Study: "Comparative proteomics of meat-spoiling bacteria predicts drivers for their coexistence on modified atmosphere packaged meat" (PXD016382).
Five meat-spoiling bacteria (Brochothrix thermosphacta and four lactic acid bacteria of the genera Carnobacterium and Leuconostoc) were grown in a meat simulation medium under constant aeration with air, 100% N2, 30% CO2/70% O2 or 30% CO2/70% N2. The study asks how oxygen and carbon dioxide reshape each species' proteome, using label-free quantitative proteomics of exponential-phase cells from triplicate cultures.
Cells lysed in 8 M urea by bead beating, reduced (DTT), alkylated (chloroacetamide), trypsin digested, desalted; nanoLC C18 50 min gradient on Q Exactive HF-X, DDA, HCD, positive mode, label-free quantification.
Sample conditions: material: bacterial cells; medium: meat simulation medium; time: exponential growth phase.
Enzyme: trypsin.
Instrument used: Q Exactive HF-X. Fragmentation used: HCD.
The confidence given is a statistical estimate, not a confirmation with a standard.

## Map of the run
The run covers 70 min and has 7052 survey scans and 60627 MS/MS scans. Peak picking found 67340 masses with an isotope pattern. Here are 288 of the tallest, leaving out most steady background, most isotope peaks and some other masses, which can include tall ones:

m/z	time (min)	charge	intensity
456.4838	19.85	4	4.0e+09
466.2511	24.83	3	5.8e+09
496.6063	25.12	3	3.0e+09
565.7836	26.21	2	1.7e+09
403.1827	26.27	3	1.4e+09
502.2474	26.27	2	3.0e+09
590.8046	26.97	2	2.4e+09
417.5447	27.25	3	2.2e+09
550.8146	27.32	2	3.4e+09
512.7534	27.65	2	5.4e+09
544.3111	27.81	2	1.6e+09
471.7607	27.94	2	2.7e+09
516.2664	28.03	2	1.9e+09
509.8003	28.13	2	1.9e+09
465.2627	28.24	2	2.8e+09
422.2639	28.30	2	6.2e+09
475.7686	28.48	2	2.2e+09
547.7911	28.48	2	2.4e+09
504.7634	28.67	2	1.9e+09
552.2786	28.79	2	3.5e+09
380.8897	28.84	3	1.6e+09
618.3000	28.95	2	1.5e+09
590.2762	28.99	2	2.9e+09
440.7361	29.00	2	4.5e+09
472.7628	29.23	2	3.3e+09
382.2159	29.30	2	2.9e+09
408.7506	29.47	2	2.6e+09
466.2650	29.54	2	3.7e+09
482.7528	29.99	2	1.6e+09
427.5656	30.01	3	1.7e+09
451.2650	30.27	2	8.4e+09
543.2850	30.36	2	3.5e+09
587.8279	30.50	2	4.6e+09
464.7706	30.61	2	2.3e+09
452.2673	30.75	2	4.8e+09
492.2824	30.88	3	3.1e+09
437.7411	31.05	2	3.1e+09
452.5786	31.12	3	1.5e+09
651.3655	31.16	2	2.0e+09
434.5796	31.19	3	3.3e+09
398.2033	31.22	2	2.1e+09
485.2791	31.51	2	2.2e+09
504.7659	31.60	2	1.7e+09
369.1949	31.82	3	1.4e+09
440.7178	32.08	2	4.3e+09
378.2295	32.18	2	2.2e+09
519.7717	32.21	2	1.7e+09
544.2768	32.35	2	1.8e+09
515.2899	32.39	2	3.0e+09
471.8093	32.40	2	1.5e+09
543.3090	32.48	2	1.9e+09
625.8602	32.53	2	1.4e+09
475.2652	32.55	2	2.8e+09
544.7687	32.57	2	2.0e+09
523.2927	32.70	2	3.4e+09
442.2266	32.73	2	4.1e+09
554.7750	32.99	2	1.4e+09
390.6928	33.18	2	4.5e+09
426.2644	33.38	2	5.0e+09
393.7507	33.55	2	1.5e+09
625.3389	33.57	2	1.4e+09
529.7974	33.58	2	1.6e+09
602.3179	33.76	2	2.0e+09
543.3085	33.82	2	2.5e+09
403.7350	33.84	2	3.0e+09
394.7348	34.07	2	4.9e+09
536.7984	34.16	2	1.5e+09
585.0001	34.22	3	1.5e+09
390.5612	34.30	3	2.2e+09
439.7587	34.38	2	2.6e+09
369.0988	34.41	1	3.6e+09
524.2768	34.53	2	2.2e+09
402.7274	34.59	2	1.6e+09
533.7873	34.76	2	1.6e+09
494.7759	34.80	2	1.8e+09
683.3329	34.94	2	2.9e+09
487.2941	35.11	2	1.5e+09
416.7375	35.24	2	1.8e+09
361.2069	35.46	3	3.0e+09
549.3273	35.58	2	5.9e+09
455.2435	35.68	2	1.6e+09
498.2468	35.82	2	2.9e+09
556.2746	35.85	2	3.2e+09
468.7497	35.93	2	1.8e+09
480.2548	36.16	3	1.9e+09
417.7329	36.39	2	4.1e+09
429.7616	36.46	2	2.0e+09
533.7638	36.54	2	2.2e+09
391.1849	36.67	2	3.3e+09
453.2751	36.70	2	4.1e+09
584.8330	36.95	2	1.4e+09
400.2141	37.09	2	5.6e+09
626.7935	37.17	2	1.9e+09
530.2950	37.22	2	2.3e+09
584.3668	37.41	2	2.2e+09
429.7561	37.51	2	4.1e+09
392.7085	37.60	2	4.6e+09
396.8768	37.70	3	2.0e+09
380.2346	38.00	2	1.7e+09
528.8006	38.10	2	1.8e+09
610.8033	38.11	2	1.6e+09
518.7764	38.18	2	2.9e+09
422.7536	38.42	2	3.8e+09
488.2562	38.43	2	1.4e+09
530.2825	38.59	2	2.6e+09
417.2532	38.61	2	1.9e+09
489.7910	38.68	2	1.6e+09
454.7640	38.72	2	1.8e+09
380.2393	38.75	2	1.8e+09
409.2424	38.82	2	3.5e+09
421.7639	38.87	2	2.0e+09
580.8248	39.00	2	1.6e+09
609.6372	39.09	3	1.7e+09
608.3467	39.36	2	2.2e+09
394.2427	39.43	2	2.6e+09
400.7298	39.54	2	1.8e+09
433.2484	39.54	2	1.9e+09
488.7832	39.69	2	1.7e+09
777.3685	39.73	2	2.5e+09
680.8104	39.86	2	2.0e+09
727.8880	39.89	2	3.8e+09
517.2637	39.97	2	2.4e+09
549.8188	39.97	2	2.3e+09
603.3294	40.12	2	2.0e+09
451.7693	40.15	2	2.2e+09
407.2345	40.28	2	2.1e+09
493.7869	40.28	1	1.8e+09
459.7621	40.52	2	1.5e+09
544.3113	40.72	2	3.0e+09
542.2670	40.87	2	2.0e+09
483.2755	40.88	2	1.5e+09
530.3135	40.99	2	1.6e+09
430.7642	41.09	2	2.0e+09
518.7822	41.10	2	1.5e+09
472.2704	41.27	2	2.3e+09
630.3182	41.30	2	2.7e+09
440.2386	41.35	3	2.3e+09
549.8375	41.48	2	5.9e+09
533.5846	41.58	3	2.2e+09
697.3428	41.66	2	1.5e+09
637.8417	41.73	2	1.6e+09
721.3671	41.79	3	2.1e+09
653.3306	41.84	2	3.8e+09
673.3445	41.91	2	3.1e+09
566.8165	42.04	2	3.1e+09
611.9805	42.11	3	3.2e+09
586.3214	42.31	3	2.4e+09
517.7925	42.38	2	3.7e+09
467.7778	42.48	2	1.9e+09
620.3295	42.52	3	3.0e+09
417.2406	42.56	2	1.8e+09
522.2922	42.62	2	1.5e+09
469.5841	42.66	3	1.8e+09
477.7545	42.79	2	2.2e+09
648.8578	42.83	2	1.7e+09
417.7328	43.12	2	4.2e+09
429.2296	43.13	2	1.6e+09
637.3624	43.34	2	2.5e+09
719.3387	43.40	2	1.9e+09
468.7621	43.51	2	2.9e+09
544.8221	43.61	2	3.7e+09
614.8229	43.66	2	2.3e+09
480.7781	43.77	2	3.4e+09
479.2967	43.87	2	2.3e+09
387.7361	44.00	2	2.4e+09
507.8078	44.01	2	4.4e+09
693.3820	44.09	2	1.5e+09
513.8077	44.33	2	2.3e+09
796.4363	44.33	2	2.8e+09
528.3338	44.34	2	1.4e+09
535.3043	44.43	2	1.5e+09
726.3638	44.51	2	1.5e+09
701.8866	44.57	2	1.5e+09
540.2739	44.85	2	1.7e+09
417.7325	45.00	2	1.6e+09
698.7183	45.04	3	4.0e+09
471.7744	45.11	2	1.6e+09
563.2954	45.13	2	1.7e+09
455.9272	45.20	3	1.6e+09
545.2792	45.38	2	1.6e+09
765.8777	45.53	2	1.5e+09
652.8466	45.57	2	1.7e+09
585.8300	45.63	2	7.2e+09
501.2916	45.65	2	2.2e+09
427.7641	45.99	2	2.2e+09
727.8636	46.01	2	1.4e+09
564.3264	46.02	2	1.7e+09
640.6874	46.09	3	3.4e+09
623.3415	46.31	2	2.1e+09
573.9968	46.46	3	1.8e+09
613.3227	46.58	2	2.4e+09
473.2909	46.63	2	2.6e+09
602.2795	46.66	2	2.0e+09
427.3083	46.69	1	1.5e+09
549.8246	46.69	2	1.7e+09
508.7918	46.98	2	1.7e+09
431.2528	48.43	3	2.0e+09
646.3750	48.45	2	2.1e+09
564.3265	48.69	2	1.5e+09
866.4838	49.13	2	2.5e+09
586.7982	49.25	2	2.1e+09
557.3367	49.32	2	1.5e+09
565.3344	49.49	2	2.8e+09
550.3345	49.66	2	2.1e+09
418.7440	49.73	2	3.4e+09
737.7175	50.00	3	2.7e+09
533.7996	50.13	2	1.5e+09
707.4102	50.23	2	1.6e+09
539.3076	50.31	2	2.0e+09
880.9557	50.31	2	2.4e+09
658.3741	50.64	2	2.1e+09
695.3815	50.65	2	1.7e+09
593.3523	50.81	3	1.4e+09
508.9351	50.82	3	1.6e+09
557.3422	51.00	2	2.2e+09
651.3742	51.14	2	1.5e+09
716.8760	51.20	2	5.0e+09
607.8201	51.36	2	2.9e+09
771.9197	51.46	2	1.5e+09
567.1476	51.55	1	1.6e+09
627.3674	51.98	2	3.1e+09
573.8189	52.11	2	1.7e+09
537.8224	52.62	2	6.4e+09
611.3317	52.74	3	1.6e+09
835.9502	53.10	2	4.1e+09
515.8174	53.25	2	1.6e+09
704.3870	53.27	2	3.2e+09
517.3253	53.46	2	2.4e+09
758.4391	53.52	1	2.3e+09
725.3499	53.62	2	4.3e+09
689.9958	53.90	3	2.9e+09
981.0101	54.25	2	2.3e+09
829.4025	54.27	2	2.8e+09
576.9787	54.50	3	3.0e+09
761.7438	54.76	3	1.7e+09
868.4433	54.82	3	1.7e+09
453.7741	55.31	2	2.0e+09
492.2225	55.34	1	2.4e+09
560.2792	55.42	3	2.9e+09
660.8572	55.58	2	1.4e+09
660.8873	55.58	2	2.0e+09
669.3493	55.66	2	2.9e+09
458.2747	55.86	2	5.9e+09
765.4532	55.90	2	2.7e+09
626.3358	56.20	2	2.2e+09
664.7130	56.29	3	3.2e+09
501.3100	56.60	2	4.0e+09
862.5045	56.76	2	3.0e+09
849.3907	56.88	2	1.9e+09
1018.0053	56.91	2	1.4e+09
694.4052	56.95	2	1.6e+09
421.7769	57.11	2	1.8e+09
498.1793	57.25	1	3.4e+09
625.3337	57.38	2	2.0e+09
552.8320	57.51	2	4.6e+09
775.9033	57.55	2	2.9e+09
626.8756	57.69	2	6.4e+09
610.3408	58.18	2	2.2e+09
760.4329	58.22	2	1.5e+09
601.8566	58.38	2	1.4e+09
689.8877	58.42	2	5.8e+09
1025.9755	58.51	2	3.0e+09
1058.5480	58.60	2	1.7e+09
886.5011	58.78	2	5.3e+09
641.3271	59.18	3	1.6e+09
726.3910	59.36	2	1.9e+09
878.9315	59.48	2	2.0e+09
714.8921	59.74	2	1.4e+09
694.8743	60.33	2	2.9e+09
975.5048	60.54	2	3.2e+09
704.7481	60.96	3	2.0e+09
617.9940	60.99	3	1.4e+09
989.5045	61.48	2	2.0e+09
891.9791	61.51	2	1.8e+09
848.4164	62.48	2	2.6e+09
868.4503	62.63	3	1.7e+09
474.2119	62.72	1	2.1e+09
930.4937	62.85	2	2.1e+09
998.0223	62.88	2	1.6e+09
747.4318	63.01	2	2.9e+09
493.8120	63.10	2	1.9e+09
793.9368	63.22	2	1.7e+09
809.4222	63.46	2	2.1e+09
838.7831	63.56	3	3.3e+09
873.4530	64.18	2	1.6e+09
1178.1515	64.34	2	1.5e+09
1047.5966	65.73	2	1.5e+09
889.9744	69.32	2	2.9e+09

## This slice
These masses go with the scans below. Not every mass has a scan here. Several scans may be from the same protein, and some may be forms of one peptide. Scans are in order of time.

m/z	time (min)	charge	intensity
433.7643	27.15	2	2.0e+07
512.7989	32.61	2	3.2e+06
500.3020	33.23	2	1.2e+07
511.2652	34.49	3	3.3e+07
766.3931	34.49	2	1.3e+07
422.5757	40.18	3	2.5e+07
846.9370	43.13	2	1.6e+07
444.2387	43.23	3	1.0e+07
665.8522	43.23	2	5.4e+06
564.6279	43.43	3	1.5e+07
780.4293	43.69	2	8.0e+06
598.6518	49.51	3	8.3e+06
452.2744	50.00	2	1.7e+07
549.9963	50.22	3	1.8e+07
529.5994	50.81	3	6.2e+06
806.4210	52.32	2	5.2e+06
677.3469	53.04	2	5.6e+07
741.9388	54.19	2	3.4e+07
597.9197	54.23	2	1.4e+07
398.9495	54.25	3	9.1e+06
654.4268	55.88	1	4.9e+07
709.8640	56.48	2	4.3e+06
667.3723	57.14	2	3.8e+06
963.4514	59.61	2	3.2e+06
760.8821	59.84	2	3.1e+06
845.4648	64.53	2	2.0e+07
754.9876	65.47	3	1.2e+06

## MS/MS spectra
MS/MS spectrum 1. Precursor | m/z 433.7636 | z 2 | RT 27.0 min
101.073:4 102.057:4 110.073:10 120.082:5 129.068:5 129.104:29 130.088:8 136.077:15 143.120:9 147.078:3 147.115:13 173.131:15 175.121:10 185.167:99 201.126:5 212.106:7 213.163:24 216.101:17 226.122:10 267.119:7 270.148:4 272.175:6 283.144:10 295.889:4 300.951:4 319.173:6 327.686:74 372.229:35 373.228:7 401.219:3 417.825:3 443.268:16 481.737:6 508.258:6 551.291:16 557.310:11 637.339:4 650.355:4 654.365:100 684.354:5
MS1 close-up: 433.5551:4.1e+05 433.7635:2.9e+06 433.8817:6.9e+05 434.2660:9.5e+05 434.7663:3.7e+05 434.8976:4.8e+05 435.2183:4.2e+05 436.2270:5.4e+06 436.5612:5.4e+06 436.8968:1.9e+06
Peptide: VIPNAPQK
Confidence in the match: 99%
Alternatives: none
Peak labels: 147.12 -> y1, 372.23 -> y3, 443.27 -> y4, 557.31 -> y5, 654.37 -> y6, 327.69 -> y6^2, 213.16 -> b2, 129.10 -> y1-18, 130.09 -> y1-17, 637.34 -> y6-17, 319.17 -> y6-17^2, 185.17 -> a2, 212.11 -> PN internal, 226.12 -> PQ internal, 283.14 -> PNA internal, 508.26 -> PNAPQ internal, 101.07 -> imm(Q)

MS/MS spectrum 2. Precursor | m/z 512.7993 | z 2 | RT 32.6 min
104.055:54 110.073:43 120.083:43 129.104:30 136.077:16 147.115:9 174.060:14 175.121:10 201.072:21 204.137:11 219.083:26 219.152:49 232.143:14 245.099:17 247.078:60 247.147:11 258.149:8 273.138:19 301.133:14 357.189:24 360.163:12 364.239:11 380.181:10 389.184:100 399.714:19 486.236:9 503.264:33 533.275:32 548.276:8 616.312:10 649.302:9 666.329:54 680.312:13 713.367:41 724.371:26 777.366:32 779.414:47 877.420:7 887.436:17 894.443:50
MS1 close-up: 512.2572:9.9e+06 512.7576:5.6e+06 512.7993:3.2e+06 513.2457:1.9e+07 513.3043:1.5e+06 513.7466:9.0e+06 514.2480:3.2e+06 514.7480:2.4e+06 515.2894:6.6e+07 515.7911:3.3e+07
Peptide: IIHIAGTN(deam)GK
Confidence in the match: 30%
Alternatives: LLHQISDAK - 15%; something unlisted - 55%
Peak labels, assuming the first: 147.12 -> y1, 204.14 -> y2, 548.28 -> y6, 399.71 -> y8^2, 364.24 -> b3, 129.10 -> y1-18, 110.07 -> imm(H)

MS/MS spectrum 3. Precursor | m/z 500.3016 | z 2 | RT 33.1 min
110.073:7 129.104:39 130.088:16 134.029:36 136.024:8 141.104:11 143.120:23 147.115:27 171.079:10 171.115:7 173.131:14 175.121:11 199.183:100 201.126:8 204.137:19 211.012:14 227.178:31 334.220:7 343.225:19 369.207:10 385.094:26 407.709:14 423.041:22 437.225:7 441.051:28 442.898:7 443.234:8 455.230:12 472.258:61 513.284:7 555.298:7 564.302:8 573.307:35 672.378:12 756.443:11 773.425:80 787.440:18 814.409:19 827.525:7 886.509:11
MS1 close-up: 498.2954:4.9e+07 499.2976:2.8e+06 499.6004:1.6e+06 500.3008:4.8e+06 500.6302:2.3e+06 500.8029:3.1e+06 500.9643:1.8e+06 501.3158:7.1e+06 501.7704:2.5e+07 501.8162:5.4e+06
Peptide: IITVTPNNK
Confidence in the match: 99%
Alternatives: none
Peak labels: 147.12 -> y1, 472.26 -> y4, 573.31 -> y5, 672.38 -> y6, 773.43 -> y7, 886.51 -> y8, 227.18 -> b2, 129.10 -> y1-18, 130.09 -> y1-17, 455.23 -> y4-17, 555.30 -> y5-18, 199.18 -> a2, 173.13 -> TV-28 internal, 201.13 -> TV internal

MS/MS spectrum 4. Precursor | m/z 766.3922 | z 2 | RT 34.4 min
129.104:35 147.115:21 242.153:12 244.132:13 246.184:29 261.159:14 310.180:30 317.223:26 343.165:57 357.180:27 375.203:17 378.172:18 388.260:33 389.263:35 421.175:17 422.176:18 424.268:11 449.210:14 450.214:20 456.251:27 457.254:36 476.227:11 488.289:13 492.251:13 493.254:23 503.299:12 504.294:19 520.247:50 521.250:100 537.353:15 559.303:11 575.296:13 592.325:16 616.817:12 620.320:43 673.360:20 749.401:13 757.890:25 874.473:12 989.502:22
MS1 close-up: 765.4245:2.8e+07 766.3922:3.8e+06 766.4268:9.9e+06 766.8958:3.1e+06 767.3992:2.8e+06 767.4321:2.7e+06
Peptide: ADIDKDTGEVLNNK
Confidence in the match: 99%
Alternatives: none
Peak labels: 147.12 -> y1, 261.16 -> y2, 375.20 -> y3, 488.29 -> y4, 874.47 -> y8, 989.50 -> y9, 559.30 -> y10^2, 616.82 -> y11^2, 673.36 -> y12^2, 129.10 -> y1-18, 244.13 -> y2-17

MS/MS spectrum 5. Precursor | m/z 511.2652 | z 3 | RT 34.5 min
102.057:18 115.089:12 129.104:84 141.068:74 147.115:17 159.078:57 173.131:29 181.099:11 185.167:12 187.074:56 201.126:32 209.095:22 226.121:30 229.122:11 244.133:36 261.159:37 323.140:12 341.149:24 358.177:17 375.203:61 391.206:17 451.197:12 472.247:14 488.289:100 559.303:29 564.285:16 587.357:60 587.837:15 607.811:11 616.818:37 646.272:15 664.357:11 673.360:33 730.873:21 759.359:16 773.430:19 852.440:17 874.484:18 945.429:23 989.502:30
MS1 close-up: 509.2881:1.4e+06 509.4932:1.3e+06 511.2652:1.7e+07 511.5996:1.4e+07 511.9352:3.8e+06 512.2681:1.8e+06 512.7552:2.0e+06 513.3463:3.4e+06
Same neutral mass as scan 4, in a different charge state and at about the same time. Shared peaks include scan 4's y1, y2, y3, y4, y9, y10^2, y11^2 and y12^2.
Peptide: ADIDKDTGEVLNNK
Confidence in the match: 99%
Alternatives: none
Peak labels: 147.12 -> y1, 261.16 -> y2, 375.20 -> y3, 488.29 -> y4, 587.36 -> y5, 773.43 -> y7, 989.50 -> y9, 559.30 -> y10^2, 616.82 -> y11^2, 673.36 -> y12^2, 730.87 -> y13^2, 187.07 -> b2, 759.36 -> b7, 945.43 -> b9, 129.10 -> y1-18, 244.13 -> y2-17, 358.18 -> y3-17, 607.81 -> y11-18^2, 664.36 -> y12-18^2, 159.08 -> a2, 201.13 -> DI-28 internal, 229.12 -> DI internal, 472.25 -> DIDK internal, 102.06 -> imm(E)

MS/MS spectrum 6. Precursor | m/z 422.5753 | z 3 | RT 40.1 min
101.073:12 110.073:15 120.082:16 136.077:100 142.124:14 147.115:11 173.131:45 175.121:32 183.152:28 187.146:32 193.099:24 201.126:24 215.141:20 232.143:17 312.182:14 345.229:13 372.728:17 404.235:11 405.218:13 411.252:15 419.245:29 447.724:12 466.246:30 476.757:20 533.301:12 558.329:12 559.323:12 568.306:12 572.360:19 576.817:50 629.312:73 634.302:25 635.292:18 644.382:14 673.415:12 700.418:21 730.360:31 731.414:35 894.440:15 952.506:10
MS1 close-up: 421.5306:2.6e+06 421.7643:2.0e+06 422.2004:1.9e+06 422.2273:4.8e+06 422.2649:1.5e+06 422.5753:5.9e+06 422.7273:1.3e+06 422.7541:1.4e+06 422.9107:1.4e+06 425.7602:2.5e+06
Peptide: ISIDHQNLIGR
Confidence in the match: 99%
Alternatives: none
Peak labels: 175.12 -> y1, 232.14 -> y2, 345.23 -> y3, 572.36 -> y5, 700.42 -> y6, 419.25 -> y7^2, 952.51 -> y8, 476.76 -> y8^2, 533.30 -> y9^2, 576.82 -> y10^2, 201.13 -> b2, 568.31 -> y10-17^2, 173.13 -> a2, 101.07 -> imm(Q), 110.07 -> imm(H)

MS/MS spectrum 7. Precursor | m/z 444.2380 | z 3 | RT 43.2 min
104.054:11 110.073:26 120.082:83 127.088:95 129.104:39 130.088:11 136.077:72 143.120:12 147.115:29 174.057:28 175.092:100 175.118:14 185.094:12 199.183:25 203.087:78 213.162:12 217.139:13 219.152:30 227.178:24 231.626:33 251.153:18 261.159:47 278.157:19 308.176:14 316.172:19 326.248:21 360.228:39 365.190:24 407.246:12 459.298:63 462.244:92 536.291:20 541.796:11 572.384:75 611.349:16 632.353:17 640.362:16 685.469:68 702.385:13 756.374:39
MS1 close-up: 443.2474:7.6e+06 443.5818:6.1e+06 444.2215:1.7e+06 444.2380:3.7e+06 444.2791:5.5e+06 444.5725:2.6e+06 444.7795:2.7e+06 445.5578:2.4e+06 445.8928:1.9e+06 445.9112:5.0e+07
Peptide: LHGVEYGLPSMK
Confidence in the match: 99%
Alternatives: none
Peak labels: 147.12 -> y1, 278.16 -> y2, 365.19 -> y3, 462.24 -> y4, 231.63 -> y4^2, 632.35 -> y6, 251.15 -> b2, 308.18 -> b3, 407.25 -> b4, 536.29 -> b5, 756.37 -> b7, 129.10 -> y1-18, 130.09 -> y1-17, 104.05 -> imm(M), 110.07 -> imm(H), 136.08 -> imm(Y)

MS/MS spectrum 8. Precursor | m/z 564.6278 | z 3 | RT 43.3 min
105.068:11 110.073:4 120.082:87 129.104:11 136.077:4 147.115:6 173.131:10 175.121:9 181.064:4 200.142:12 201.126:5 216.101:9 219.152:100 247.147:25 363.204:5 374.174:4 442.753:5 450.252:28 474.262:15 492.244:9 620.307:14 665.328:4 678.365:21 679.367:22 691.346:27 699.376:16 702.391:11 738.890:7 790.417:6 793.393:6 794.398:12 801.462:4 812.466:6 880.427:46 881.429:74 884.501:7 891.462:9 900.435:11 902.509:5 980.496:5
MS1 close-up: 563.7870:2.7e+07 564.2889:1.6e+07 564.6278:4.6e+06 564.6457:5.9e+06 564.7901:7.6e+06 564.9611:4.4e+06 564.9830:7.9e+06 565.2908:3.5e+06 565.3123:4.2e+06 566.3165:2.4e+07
Peptide: SQNNWHILPQPTEK
Confidence in the match: 90%
Alternatives: none
Peak labels: 147.12 -> y1, 474.26 -> y4, 699.38 -> y6, 812.47 -> y7, 738.89 -> y12^2, 216.10 -> b2, 129.10 -> y1-18, 110.07 -> imm(H)

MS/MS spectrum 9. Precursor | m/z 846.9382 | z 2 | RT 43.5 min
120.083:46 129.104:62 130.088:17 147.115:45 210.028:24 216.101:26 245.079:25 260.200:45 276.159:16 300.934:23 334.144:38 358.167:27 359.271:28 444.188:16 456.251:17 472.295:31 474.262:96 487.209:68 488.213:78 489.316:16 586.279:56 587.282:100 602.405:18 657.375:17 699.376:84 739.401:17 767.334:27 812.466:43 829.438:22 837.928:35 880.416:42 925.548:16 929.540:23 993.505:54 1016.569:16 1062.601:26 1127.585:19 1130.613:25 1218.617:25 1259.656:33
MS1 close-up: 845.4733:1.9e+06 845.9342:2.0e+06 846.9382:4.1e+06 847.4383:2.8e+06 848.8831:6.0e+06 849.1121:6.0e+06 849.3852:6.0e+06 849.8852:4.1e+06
Peptide: SQNNWHILPQPTEK with an M+1 precursor
Confidence in the match: 99%
Alternatives: none
Peak labels: 147.12 -> y1, 276.16 -> y2, 474.26 -> y4, 699.38 -> y6, 812.47 -> y7, 925.55 -> y8, 1062.60 -> y9, 216.10 -> b2, 444.19 -> b4, 767.33 -> b6, 880.42 -> b7, 993.51 -> b8, 1218.62 -> b10, 129.10 -> y1-18, 130.09 -> y1-17, 456.25 -> y4-18, 837.93 -> precursor-17^2

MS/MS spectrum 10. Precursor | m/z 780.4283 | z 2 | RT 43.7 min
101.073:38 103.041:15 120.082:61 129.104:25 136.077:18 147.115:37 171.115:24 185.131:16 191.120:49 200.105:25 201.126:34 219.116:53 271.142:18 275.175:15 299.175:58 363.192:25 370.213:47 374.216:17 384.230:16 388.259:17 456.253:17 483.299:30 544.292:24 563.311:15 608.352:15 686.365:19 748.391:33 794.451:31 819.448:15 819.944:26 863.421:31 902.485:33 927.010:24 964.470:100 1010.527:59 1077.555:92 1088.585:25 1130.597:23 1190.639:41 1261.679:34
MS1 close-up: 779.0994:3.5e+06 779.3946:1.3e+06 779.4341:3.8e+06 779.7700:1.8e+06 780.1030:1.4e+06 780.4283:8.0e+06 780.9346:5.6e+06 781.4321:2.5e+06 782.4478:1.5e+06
Peptide: VAQALLTDGQSITDK
Confidence in the match: 99%
Alternatives: none
Peak labels: 147.12 -> y1, 363.19 -> y3, 563.31 -> y5, 748.39 -> y7, 863.42 -> y8, 964.47 -> y9, 1077.56 -> y10, 1190.64 -> y11, 1261.68 -> y12, 171.12 -> b2, 299.18 -> b3, 370.21 -> b4, 483.30 -> b5, 129.10 -> y1-18, 686.37 -> y13-18^2, 794.45 -> b8-18, 185.13 -> AL internal, 200.11 -> AQ internal, 201.13 -> SI internal, 271.14 -> AQA internal, 384.23 -> AQAL internal, 101.07 -> imm(Q)

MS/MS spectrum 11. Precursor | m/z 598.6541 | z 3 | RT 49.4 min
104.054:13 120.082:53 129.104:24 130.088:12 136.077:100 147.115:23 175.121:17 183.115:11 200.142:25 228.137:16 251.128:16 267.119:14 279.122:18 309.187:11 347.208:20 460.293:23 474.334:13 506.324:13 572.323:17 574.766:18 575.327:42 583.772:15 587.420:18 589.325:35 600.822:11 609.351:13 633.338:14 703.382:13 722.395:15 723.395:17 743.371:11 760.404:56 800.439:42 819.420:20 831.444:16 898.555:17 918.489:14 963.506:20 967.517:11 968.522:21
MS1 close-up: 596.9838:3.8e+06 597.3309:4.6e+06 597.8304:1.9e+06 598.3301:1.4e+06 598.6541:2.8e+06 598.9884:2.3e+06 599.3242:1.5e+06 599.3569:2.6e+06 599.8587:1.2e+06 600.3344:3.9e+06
Peptide: KGTWVIDYAGQDLTAR
Confidence in the match: 99%
Alternatives: none
Peak labels: 175.12 -> y1, 347.21 -> y3, 460.29 -> y4, 575.33 -> y5, 703.38 -> y6, 760.40 -> y7, 831.44 -> y8, 572.32 -> b5, 800.44 -> b7, 963.51 -> b8, 743.37 -> y7-17, 136.08 -> imm(Y)

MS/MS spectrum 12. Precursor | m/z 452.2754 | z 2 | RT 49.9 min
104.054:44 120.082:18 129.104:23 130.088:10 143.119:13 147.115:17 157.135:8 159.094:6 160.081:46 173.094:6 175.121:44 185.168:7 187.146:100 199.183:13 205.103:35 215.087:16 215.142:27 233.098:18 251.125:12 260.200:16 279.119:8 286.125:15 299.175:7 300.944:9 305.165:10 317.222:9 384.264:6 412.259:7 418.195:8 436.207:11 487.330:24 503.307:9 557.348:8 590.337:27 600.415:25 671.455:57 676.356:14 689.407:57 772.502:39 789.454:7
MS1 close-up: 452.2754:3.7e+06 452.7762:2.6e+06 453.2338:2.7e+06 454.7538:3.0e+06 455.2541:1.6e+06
Peptide: TLVSWGLK
Confidence in the match: 99%
Alternatives: none
Peak labels: 147.12 -> y1, 260.20 -> y2, 317.22 -> y3, 503.31 -> y4, 590.34 -> y5, 689.41 -> y6, 215.14 -> b2, 129.10 -> y1-18, 130.09 -> y1-17, 187.15 -> a2, 159.09 -> imm(W)

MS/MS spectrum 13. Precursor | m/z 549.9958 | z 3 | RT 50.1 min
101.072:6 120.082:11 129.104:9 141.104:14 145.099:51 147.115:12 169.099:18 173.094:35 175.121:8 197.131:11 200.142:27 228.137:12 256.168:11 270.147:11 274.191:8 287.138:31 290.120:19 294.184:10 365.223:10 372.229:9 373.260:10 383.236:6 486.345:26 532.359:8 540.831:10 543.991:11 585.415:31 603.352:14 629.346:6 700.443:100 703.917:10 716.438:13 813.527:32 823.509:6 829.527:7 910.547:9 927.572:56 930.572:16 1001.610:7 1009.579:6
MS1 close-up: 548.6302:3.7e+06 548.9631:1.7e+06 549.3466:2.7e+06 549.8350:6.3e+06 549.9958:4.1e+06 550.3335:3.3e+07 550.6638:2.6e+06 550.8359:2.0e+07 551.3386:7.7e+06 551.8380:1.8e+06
Peptide: QINDNPRPGLVALLK
Confidence in the match: 60%
Alternatives: something unlisted - 40%
Peak labels: 147.12 -> y1, 532.36 -> y10^2, 703.92 -> y13^2, 129.10 -> y1-18, 629.35 -> b12-18^2, 101.07 -> a1, 543.99 -> precursor-18^3

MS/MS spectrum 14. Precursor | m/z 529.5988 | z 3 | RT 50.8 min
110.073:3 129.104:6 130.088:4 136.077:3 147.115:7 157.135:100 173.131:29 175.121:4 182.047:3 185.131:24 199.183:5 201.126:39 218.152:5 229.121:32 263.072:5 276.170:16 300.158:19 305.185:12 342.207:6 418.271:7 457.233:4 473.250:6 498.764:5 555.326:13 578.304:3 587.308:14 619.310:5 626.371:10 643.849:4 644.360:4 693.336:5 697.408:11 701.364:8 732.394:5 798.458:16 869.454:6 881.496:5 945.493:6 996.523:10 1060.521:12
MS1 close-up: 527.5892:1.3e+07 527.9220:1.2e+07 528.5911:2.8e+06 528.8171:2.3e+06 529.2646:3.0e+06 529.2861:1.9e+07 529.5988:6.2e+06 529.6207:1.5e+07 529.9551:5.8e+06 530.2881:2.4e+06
Peptide: SLDNTWHILDDTR with an M+1 precursor
Confidence in the match: 99%
Alternatives: none
Peak labels: 175.12 -> y1, 276.17 -> y2, 619.31 -> y5, 732.39 -> y6, 869.45 -> y7, 693.34 -> y11^2, 201.13 -> b2, 173.13 -> a2, 342.21 -> ILD internal, 457.23 -> ILDD internal, 110.07 -> imm(H)

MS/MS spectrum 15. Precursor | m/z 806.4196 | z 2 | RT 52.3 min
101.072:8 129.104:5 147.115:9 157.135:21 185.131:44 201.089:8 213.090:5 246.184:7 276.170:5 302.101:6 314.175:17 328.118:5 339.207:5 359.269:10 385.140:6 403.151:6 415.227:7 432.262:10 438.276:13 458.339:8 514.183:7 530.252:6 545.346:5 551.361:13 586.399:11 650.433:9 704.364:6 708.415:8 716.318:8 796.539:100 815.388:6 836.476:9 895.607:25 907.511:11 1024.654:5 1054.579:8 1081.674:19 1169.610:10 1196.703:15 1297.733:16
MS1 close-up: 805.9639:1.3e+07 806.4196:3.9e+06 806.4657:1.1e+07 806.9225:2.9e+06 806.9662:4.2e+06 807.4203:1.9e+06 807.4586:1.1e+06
Peptide: VSQQDFAQYLGVTR
Confidence in the match: 99%
Alternatives: none
Peak labels: 276.17 -> y2, 432.26 -> y4, 545.35 -> y5, 708.42 -> y6, 836.48 -> y7, 907.51 -> y8, 1054.58 -> y9, 1169.61 -> y10, 704.36 -> y12-18^2, 101.07 -> imm(Q)

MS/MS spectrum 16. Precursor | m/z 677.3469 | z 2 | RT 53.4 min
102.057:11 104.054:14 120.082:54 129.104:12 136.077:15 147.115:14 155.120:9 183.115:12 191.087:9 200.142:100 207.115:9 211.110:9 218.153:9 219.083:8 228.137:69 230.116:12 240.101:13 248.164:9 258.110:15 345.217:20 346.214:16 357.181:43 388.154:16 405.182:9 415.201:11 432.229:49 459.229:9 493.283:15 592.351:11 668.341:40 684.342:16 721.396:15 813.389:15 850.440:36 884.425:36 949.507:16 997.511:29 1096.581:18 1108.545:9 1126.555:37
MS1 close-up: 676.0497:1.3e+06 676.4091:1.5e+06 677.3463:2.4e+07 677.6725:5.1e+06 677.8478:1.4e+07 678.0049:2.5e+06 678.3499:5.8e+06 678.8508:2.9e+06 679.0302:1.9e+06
Peptide: QEFVEEVFGAAK
Confidence in the match: 99%
Alternatives: none
Peak labels: 147.12 -> y1, 218.15 -> y2, 346.21 -> y4, 493.28 -> y5, 592.35 -> y6, 721.40 -> y7, 850.44 -> y8, 949.51 -> y9, 1096.58 -> y10, 258.11 -> b2, 405.18 -> b3, 129.10 -> y1-18, 200.14 -> y2-18, 240.10 -> b2-18, 388.15 -> b3-17, 230.12 -> a2, 668.34 -> precursor-18^2, 102.06 -> imm(E), 120.08 -> imm(F)

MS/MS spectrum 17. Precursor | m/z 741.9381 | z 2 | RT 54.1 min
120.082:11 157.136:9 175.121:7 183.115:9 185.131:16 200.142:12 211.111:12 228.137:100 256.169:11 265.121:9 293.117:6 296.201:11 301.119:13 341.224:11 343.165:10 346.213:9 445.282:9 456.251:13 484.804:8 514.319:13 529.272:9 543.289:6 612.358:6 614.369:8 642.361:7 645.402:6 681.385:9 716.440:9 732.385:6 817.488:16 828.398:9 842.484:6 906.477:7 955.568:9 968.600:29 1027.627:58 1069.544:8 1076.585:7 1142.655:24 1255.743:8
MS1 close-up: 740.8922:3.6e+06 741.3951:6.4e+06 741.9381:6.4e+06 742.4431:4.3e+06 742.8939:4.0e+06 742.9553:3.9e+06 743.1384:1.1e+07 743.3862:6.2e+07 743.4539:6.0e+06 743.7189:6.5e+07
Peptide: LNIDPLTATVVAQK
Confidence in the match: 99%
Alternatives: none
Peak labels: 346.21 -> y3, 445.28 -> y4, 645.40 -> y6, 716.44 -> y7, 817.49 -> y8, 1027.63 -> y10, 514.32 -> y10^2, 1142.66 -> y11, 1255.74 -> y12, 228.14 -> b2, 341.22 -> b3, 456.25 -> b4, 211.11 -> b2-17, 200.14 -> a2, 343.17 -> NID internal
Likely also present: ISDNVIDLPGVVSR (2+, m/z 742.42): 175.12 -> y1, 529.27 -> b5, 614.37 -> y6, 842.48 -> y8, 955.57 -> y9

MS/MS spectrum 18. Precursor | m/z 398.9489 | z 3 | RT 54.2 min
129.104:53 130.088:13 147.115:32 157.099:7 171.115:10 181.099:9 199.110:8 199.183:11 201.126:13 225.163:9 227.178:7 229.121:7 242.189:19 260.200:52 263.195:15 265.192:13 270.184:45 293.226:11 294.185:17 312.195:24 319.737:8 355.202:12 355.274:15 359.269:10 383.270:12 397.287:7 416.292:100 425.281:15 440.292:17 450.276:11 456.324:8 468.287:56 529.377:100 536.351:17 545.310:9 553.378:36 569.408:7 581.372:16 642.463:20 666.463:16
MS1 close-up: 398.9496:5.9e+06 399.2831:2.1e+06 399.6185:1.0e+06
Peptide: IKPTLILGVLK
Confidence in the match: 99%
Alternatives: none
Peak labels: 147.12 -> y1, 260.20 -> y2, 359.27 -> y3, 416.29 -> y4, 529.38 -> y5, 265.19 -> y5^2, 642.46 -> y6, 242.19 -> b2, 440.29 -> b4, 553.38 -> b5, 666.46 -> b6, 129.10 -> y1-18, 130.09 -> y1-17, 225.16 -> b2-17, 536.35 -> b5-17, 157.10 -> GV internal, 171.12 -> LG internal, 181.10 -> PT-18 internal, 199.11 -> PT internal, 199.18 -> LI-28 internal, 227.18 -> LI internal, 270.18 -> LGV internal, 294.19 -> PTL-18 internal, 312.20 -> PTL internal, 383.27 -> ILGV internal, 397.29 -> LILG internal, 425.28 -> PTLI internal

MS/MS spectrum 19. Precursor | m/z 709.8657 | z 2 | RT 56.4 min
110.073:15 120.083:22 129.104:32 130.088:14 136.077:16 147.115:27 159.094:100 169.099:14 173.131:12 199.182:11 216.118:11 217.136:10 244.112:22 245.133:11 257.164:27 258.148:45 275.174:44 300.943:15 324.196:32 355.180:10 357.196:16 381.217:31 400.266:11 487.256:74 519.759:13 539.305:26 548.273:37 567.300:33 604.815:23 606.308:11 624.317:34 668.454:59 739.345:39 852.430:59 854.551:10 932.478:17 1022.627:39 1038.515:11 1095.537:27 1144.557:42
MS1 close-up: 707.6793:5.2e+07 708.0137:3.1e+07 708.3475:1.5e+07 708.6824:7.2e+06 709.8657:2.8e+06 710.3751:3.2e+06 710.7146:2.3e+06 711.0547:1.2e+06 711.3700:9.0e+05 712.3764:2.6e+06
Peptide: (pyro)-QVLGWLDHPDQK
Confidence in the match: 99%
Alternatives: none
Peak labels: 147.12 -> y1, 275.17 -> y2, 487.26 -> y4, 624.32 -> y5, 739.35 -> y6, 852.43 -> y7, 1038.52 -> y8, 519.76 -> y8^2, 1095.54 -> y9, 548.27 -> y9^2, 604.82 -> y10^2, 324.20 -> b3, 381.22 -> b4, 567.30 -> b5, 932.48 -> b8, 1144.56 -> b10, 129.10 -> y1-18, 130.09 -> y1-17, 257.16 -> y2-18, 258.15 -> y2-17, 606.31 -> y5-18, 539.31 -> a5, 244.11 -> GW internal, 357.20 -> LGW internal, 110.07 -> imm(H), 159.09 -> imm(W)

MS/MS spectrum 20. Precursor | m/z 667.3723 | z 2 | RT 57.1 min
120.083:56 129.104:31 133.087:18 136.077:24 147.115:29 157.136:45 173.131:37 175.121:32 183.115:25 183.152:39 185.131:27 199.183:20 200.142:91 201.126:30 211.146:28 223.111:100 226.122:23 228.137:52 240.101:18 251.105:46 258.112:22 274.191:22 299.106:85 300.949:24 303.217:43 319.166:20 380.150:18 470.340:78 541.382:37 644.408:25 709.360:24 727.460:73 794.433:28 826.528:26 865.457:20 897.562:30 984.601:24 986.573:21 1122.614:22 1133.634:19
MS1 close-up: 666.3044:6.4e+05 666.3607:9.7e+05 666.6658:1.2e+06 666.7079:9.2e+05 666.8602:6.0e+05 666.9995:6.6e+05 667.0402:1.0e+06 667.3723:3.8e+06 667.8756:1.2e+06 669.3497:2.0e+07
Peptide: SYEQVWAPLLK
Confidence in the match: 95%
Alternatives: none
Peak labels: 147.12 -> y1, 470.34 -> y4, 541.38 -> y5, 727.46 -> y6, 826.53 -> y7, 251.11 -> b2, 380.15 -> b3, 129.10 -> y1-18, 223.11 -> a2, 136.08 -> imm(Y)

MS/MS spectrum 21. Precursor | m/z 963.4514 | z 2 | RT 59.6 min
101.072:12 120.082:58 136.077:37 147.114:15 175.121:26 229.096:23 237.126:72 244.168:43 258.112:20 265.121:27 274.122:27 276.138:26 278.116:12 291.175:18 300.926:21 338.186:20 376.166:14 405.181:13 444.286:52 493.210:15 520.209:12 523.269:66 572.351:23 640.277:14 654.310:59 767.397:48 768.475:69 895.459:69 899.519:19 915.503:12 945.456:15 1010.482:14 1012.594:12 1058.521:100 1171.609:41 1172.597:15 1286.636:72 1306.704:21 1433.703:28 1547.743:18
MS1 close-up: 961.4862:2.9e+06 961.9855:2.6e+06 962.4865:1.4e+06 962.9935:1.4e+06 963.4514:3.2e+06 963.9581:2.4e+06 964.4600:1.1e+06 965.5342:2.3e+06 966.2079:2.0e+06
Peptide: TYNNFDLYQLMGQYR
Confidence in the match: 90%
Alternatives: none
Peak labels: 175.12 -> y1, 338.19 -> y2, 523.27 -> y4, 654.31 -> y5, 767.40 -> y6, 895.46 -> y7, 1058.52 -> y8, 1171.61 -> y9, 1286.64 -> y10, 1433.70 -> y11, 1547.74 -> y12, 265.12 -> b2, 493.21 -> b4, 640.28 -> b5, 237.13 -> a2, 229.10 -> NN internal, 278.12 -> YN internal, 376.17 -> NNF internal, 101.07 -> imm(Q), 120.08 -> imm(F), 136.08 -> imm(Y)
Likely also present: VDFQEFMIM(ox)PVGAPTVK (2+, m/z 963.00): 147.11 -> y1, 444.29 -> y4, 572.35 -> y6, 768.48 -> y8, 915.50 -> y9, 1010.48 -> b8, 1306.70 -> y12

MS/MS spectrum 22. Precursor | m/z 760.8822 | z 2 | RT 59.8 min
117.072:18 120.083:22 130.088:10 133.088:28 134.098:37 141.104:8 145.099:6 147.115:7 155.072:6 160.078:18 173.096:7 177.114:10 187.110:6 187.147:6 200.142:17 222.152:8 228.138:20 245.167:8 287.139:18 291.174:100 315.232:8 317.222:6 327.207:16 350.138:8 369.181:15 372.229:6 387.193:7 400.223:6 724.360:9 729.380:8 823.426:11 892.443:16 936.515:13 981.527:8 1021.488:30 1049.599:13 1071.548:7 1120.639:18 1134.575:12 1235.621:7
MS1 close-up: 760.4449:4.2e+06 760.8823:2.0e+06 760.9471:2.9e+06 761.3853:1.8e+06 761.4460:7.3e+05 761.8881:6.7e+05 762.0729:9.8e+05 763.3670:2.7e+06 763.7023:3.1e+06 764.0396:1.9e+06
Peptide: SDFVDYYEQLIK with an M+1 precursor
Confidence in the match: 45%
Alternatives: something unlisted - 55%
Peak labels: 147.12 -> y1, 1071.55 -> y8, 350.14 -> b3, 130.09 -> y1-17, 120.08 -> imm(F)

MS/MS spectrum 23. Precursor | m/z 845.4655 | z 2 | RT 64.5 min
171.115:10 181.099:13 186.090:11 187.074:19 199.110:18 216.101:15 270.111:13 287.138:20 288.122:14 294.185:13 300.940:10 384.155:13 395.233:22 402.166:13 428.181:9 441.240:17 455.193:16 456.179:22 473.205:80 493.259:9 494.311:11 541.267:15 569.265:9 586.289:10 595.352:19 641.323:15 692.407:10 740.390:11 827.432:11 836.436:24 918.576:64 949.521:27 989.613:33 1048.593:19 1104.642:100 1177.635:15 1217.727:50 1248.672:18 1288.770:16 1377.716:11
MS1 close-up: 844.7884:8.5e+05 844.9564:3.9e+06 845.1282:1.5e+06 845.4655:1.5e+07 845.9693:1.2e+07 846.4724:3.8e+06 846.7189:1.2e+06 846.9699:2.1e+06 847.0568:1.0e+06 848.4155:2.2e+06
Peptide: DATNAIDAPLLTVFTK
Confidence in the match: 99%
Alternatives: none
Peak labels: 395.23 -> y3, 595.35 -> y5, 918.58 -> y8, 989.61 -> y9, 1104.64 -> y10, 1217.73 -> y11, 1288.77 -> y12, 187.07 -> b2, 288.12 -> b3, 402.17 -> b4, 473.21 -> b5, 586.29 -> b6, 270.11 -> b3-18, 384.16 -> b4-18, 455.19 -> b5-18, 456.18 -> b5-17, 569.27 -> b6-17, 186.09 -> NA internal, 216.10 -> TN internal, 287.14 -> ATN internal

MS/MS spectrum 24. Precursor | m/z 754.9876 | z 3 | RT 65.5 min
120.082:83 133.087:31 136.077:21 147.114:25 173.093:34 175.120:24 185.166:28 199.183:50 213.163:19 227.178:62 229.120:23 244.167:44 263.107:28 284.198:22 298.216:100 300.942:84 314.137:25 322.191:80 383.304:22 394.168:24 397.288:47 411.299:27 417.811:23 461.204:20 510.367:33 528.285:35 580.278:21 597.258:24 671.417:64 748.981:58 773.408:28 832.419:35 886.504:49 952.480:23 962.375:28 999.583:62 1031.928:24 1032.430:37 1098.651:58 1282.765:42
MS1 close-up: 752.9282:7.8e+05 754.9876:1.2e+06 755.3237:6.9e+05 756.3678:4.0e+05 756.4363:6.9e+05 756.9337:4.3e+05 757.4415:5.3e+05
Peptide: unassigned

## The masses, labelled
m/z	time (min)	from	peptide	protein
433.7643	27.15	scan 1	VIPNAPQK	recJ
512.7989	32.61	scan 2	IIHIAGTN(deam)GK (only a guess)	tetrahydrofolate synthase (A0ABS7V4N6), if the peptide is right
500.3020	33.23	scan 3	IITVTPNNK	tetrahydrofolate synthase (A0ABS7V4N6)
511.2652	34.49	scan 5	ADIDKDTGEVLNNK	Replication protein RepB C-terminal domain-containing protein (A0ABS7V3L8)
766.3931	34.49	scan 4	ADIDKDTGEVLNNK	Replication protein RepB C-terminal domain-containing protein (A0ABS7V3L8)
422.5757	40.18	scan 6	ISIDHQNLIGR	tetrahydrofolate synthase (A0ABS7V4N6)
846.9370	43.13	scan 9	SQNNWHILPQPTEK with an M+1 precursor	recJ
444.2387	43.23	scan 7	LHGVEYGLPSMK	Replication protein RepB C-terminal domain-containing protein (A0ABS7V3L8)
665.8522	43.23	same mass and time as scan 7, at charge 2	LHGVEYGLPSMK	Replication protein RepB C-terminal domain-containing protein (A0ABS7V3L8)
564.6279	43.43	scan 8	SQNNWHILPQPTEK	recJ
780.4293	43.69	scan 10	VAQALLTDGQSITDK	recJ
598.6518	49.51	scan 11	KGTWVIDYAGQDLTAR	tetrahydrofolate synthase (A0ABS7V4N6)
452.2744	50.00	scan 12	TLVSWGLK	recJ
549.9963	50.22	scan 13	QINDNPRPGLVALLK (uncertain)	recJ, if the peptide is right
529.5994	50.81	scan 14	SLDNTWHILDDTR with an M+1 precursor	tetrahydrofolate synthase (A0ABS7V4N6)
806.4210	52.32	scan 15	VSQQDFAQYLGVTR	Helix-turn-helix transcriptional regulator (A0AB35FZP3)
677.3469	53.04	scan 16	QEFVEEVFGAAK	recJ
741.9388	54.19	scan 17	LNIDPLTATVVAQK	recJ
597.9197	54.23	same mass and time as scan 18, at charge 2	IKPTLILGVLK	tetrahydrofolate synthase (A0ABS7V4N6)
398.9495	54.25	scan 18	IKPTLILGVLK	tetrahydrofolate synthase (A0ABS7V4N6)
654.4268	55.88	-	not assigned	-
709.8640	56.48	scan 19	(pyro)-QVLGWLDHPDQK	tetrahydrofolate synthase (A0ABS7V4N6)
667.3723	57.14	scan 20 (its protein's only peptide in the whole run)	SYEQVWAPLLK	ASCH domain-containing protein (A0AB35G0E7) (rests on one peptide)
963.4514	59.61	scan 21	TYNNFDLYQLMGQYR	recJ
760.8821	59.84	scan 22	SDFVDYYEQLIK with an M+1 precursor (only a guess)	tetrahydrofolate synthase (A0ABS7V4N6), if the peptide is right
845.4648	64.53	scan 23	DATNAIDAPLLTVFTK	tetrahydrofolate synthase (A0ABS7V4N6)
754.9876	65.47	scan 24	not assigned	-

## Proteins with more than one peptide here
- Scans 1, 8, 9, 10, 12, 16, 17 and 21: 7 peptides of Single-stranded-DNA-specific exonuclease RecJ (recJ, A0A9Q3SUI3). These scans cover residues 2-15, 24-37, 205-219, 247-254, 331-342, 399-413 and 632-639 of its 654 residues. Scan 13 may belong here too.
- Scans 3, 6, 11, 14, 18, 19 and 23: 7 peptides of tetrahydrofolate synthase (KIJ07_06420, A0ABS7V4N6). These scans cover residues 22-34, 40-51, 162-188, 203-218, 341-351 and 369-377 of its 442 residues. Scans 2 and 22 may belong here too.
- Scans 4, 5 and 7: 2 peptides of Replication protein RepB C-terminal domain-containing protein (KIJ07_04640, A0ABS7V3L8). These scans cover residues 26-37 and 66-79 of its 79 residues.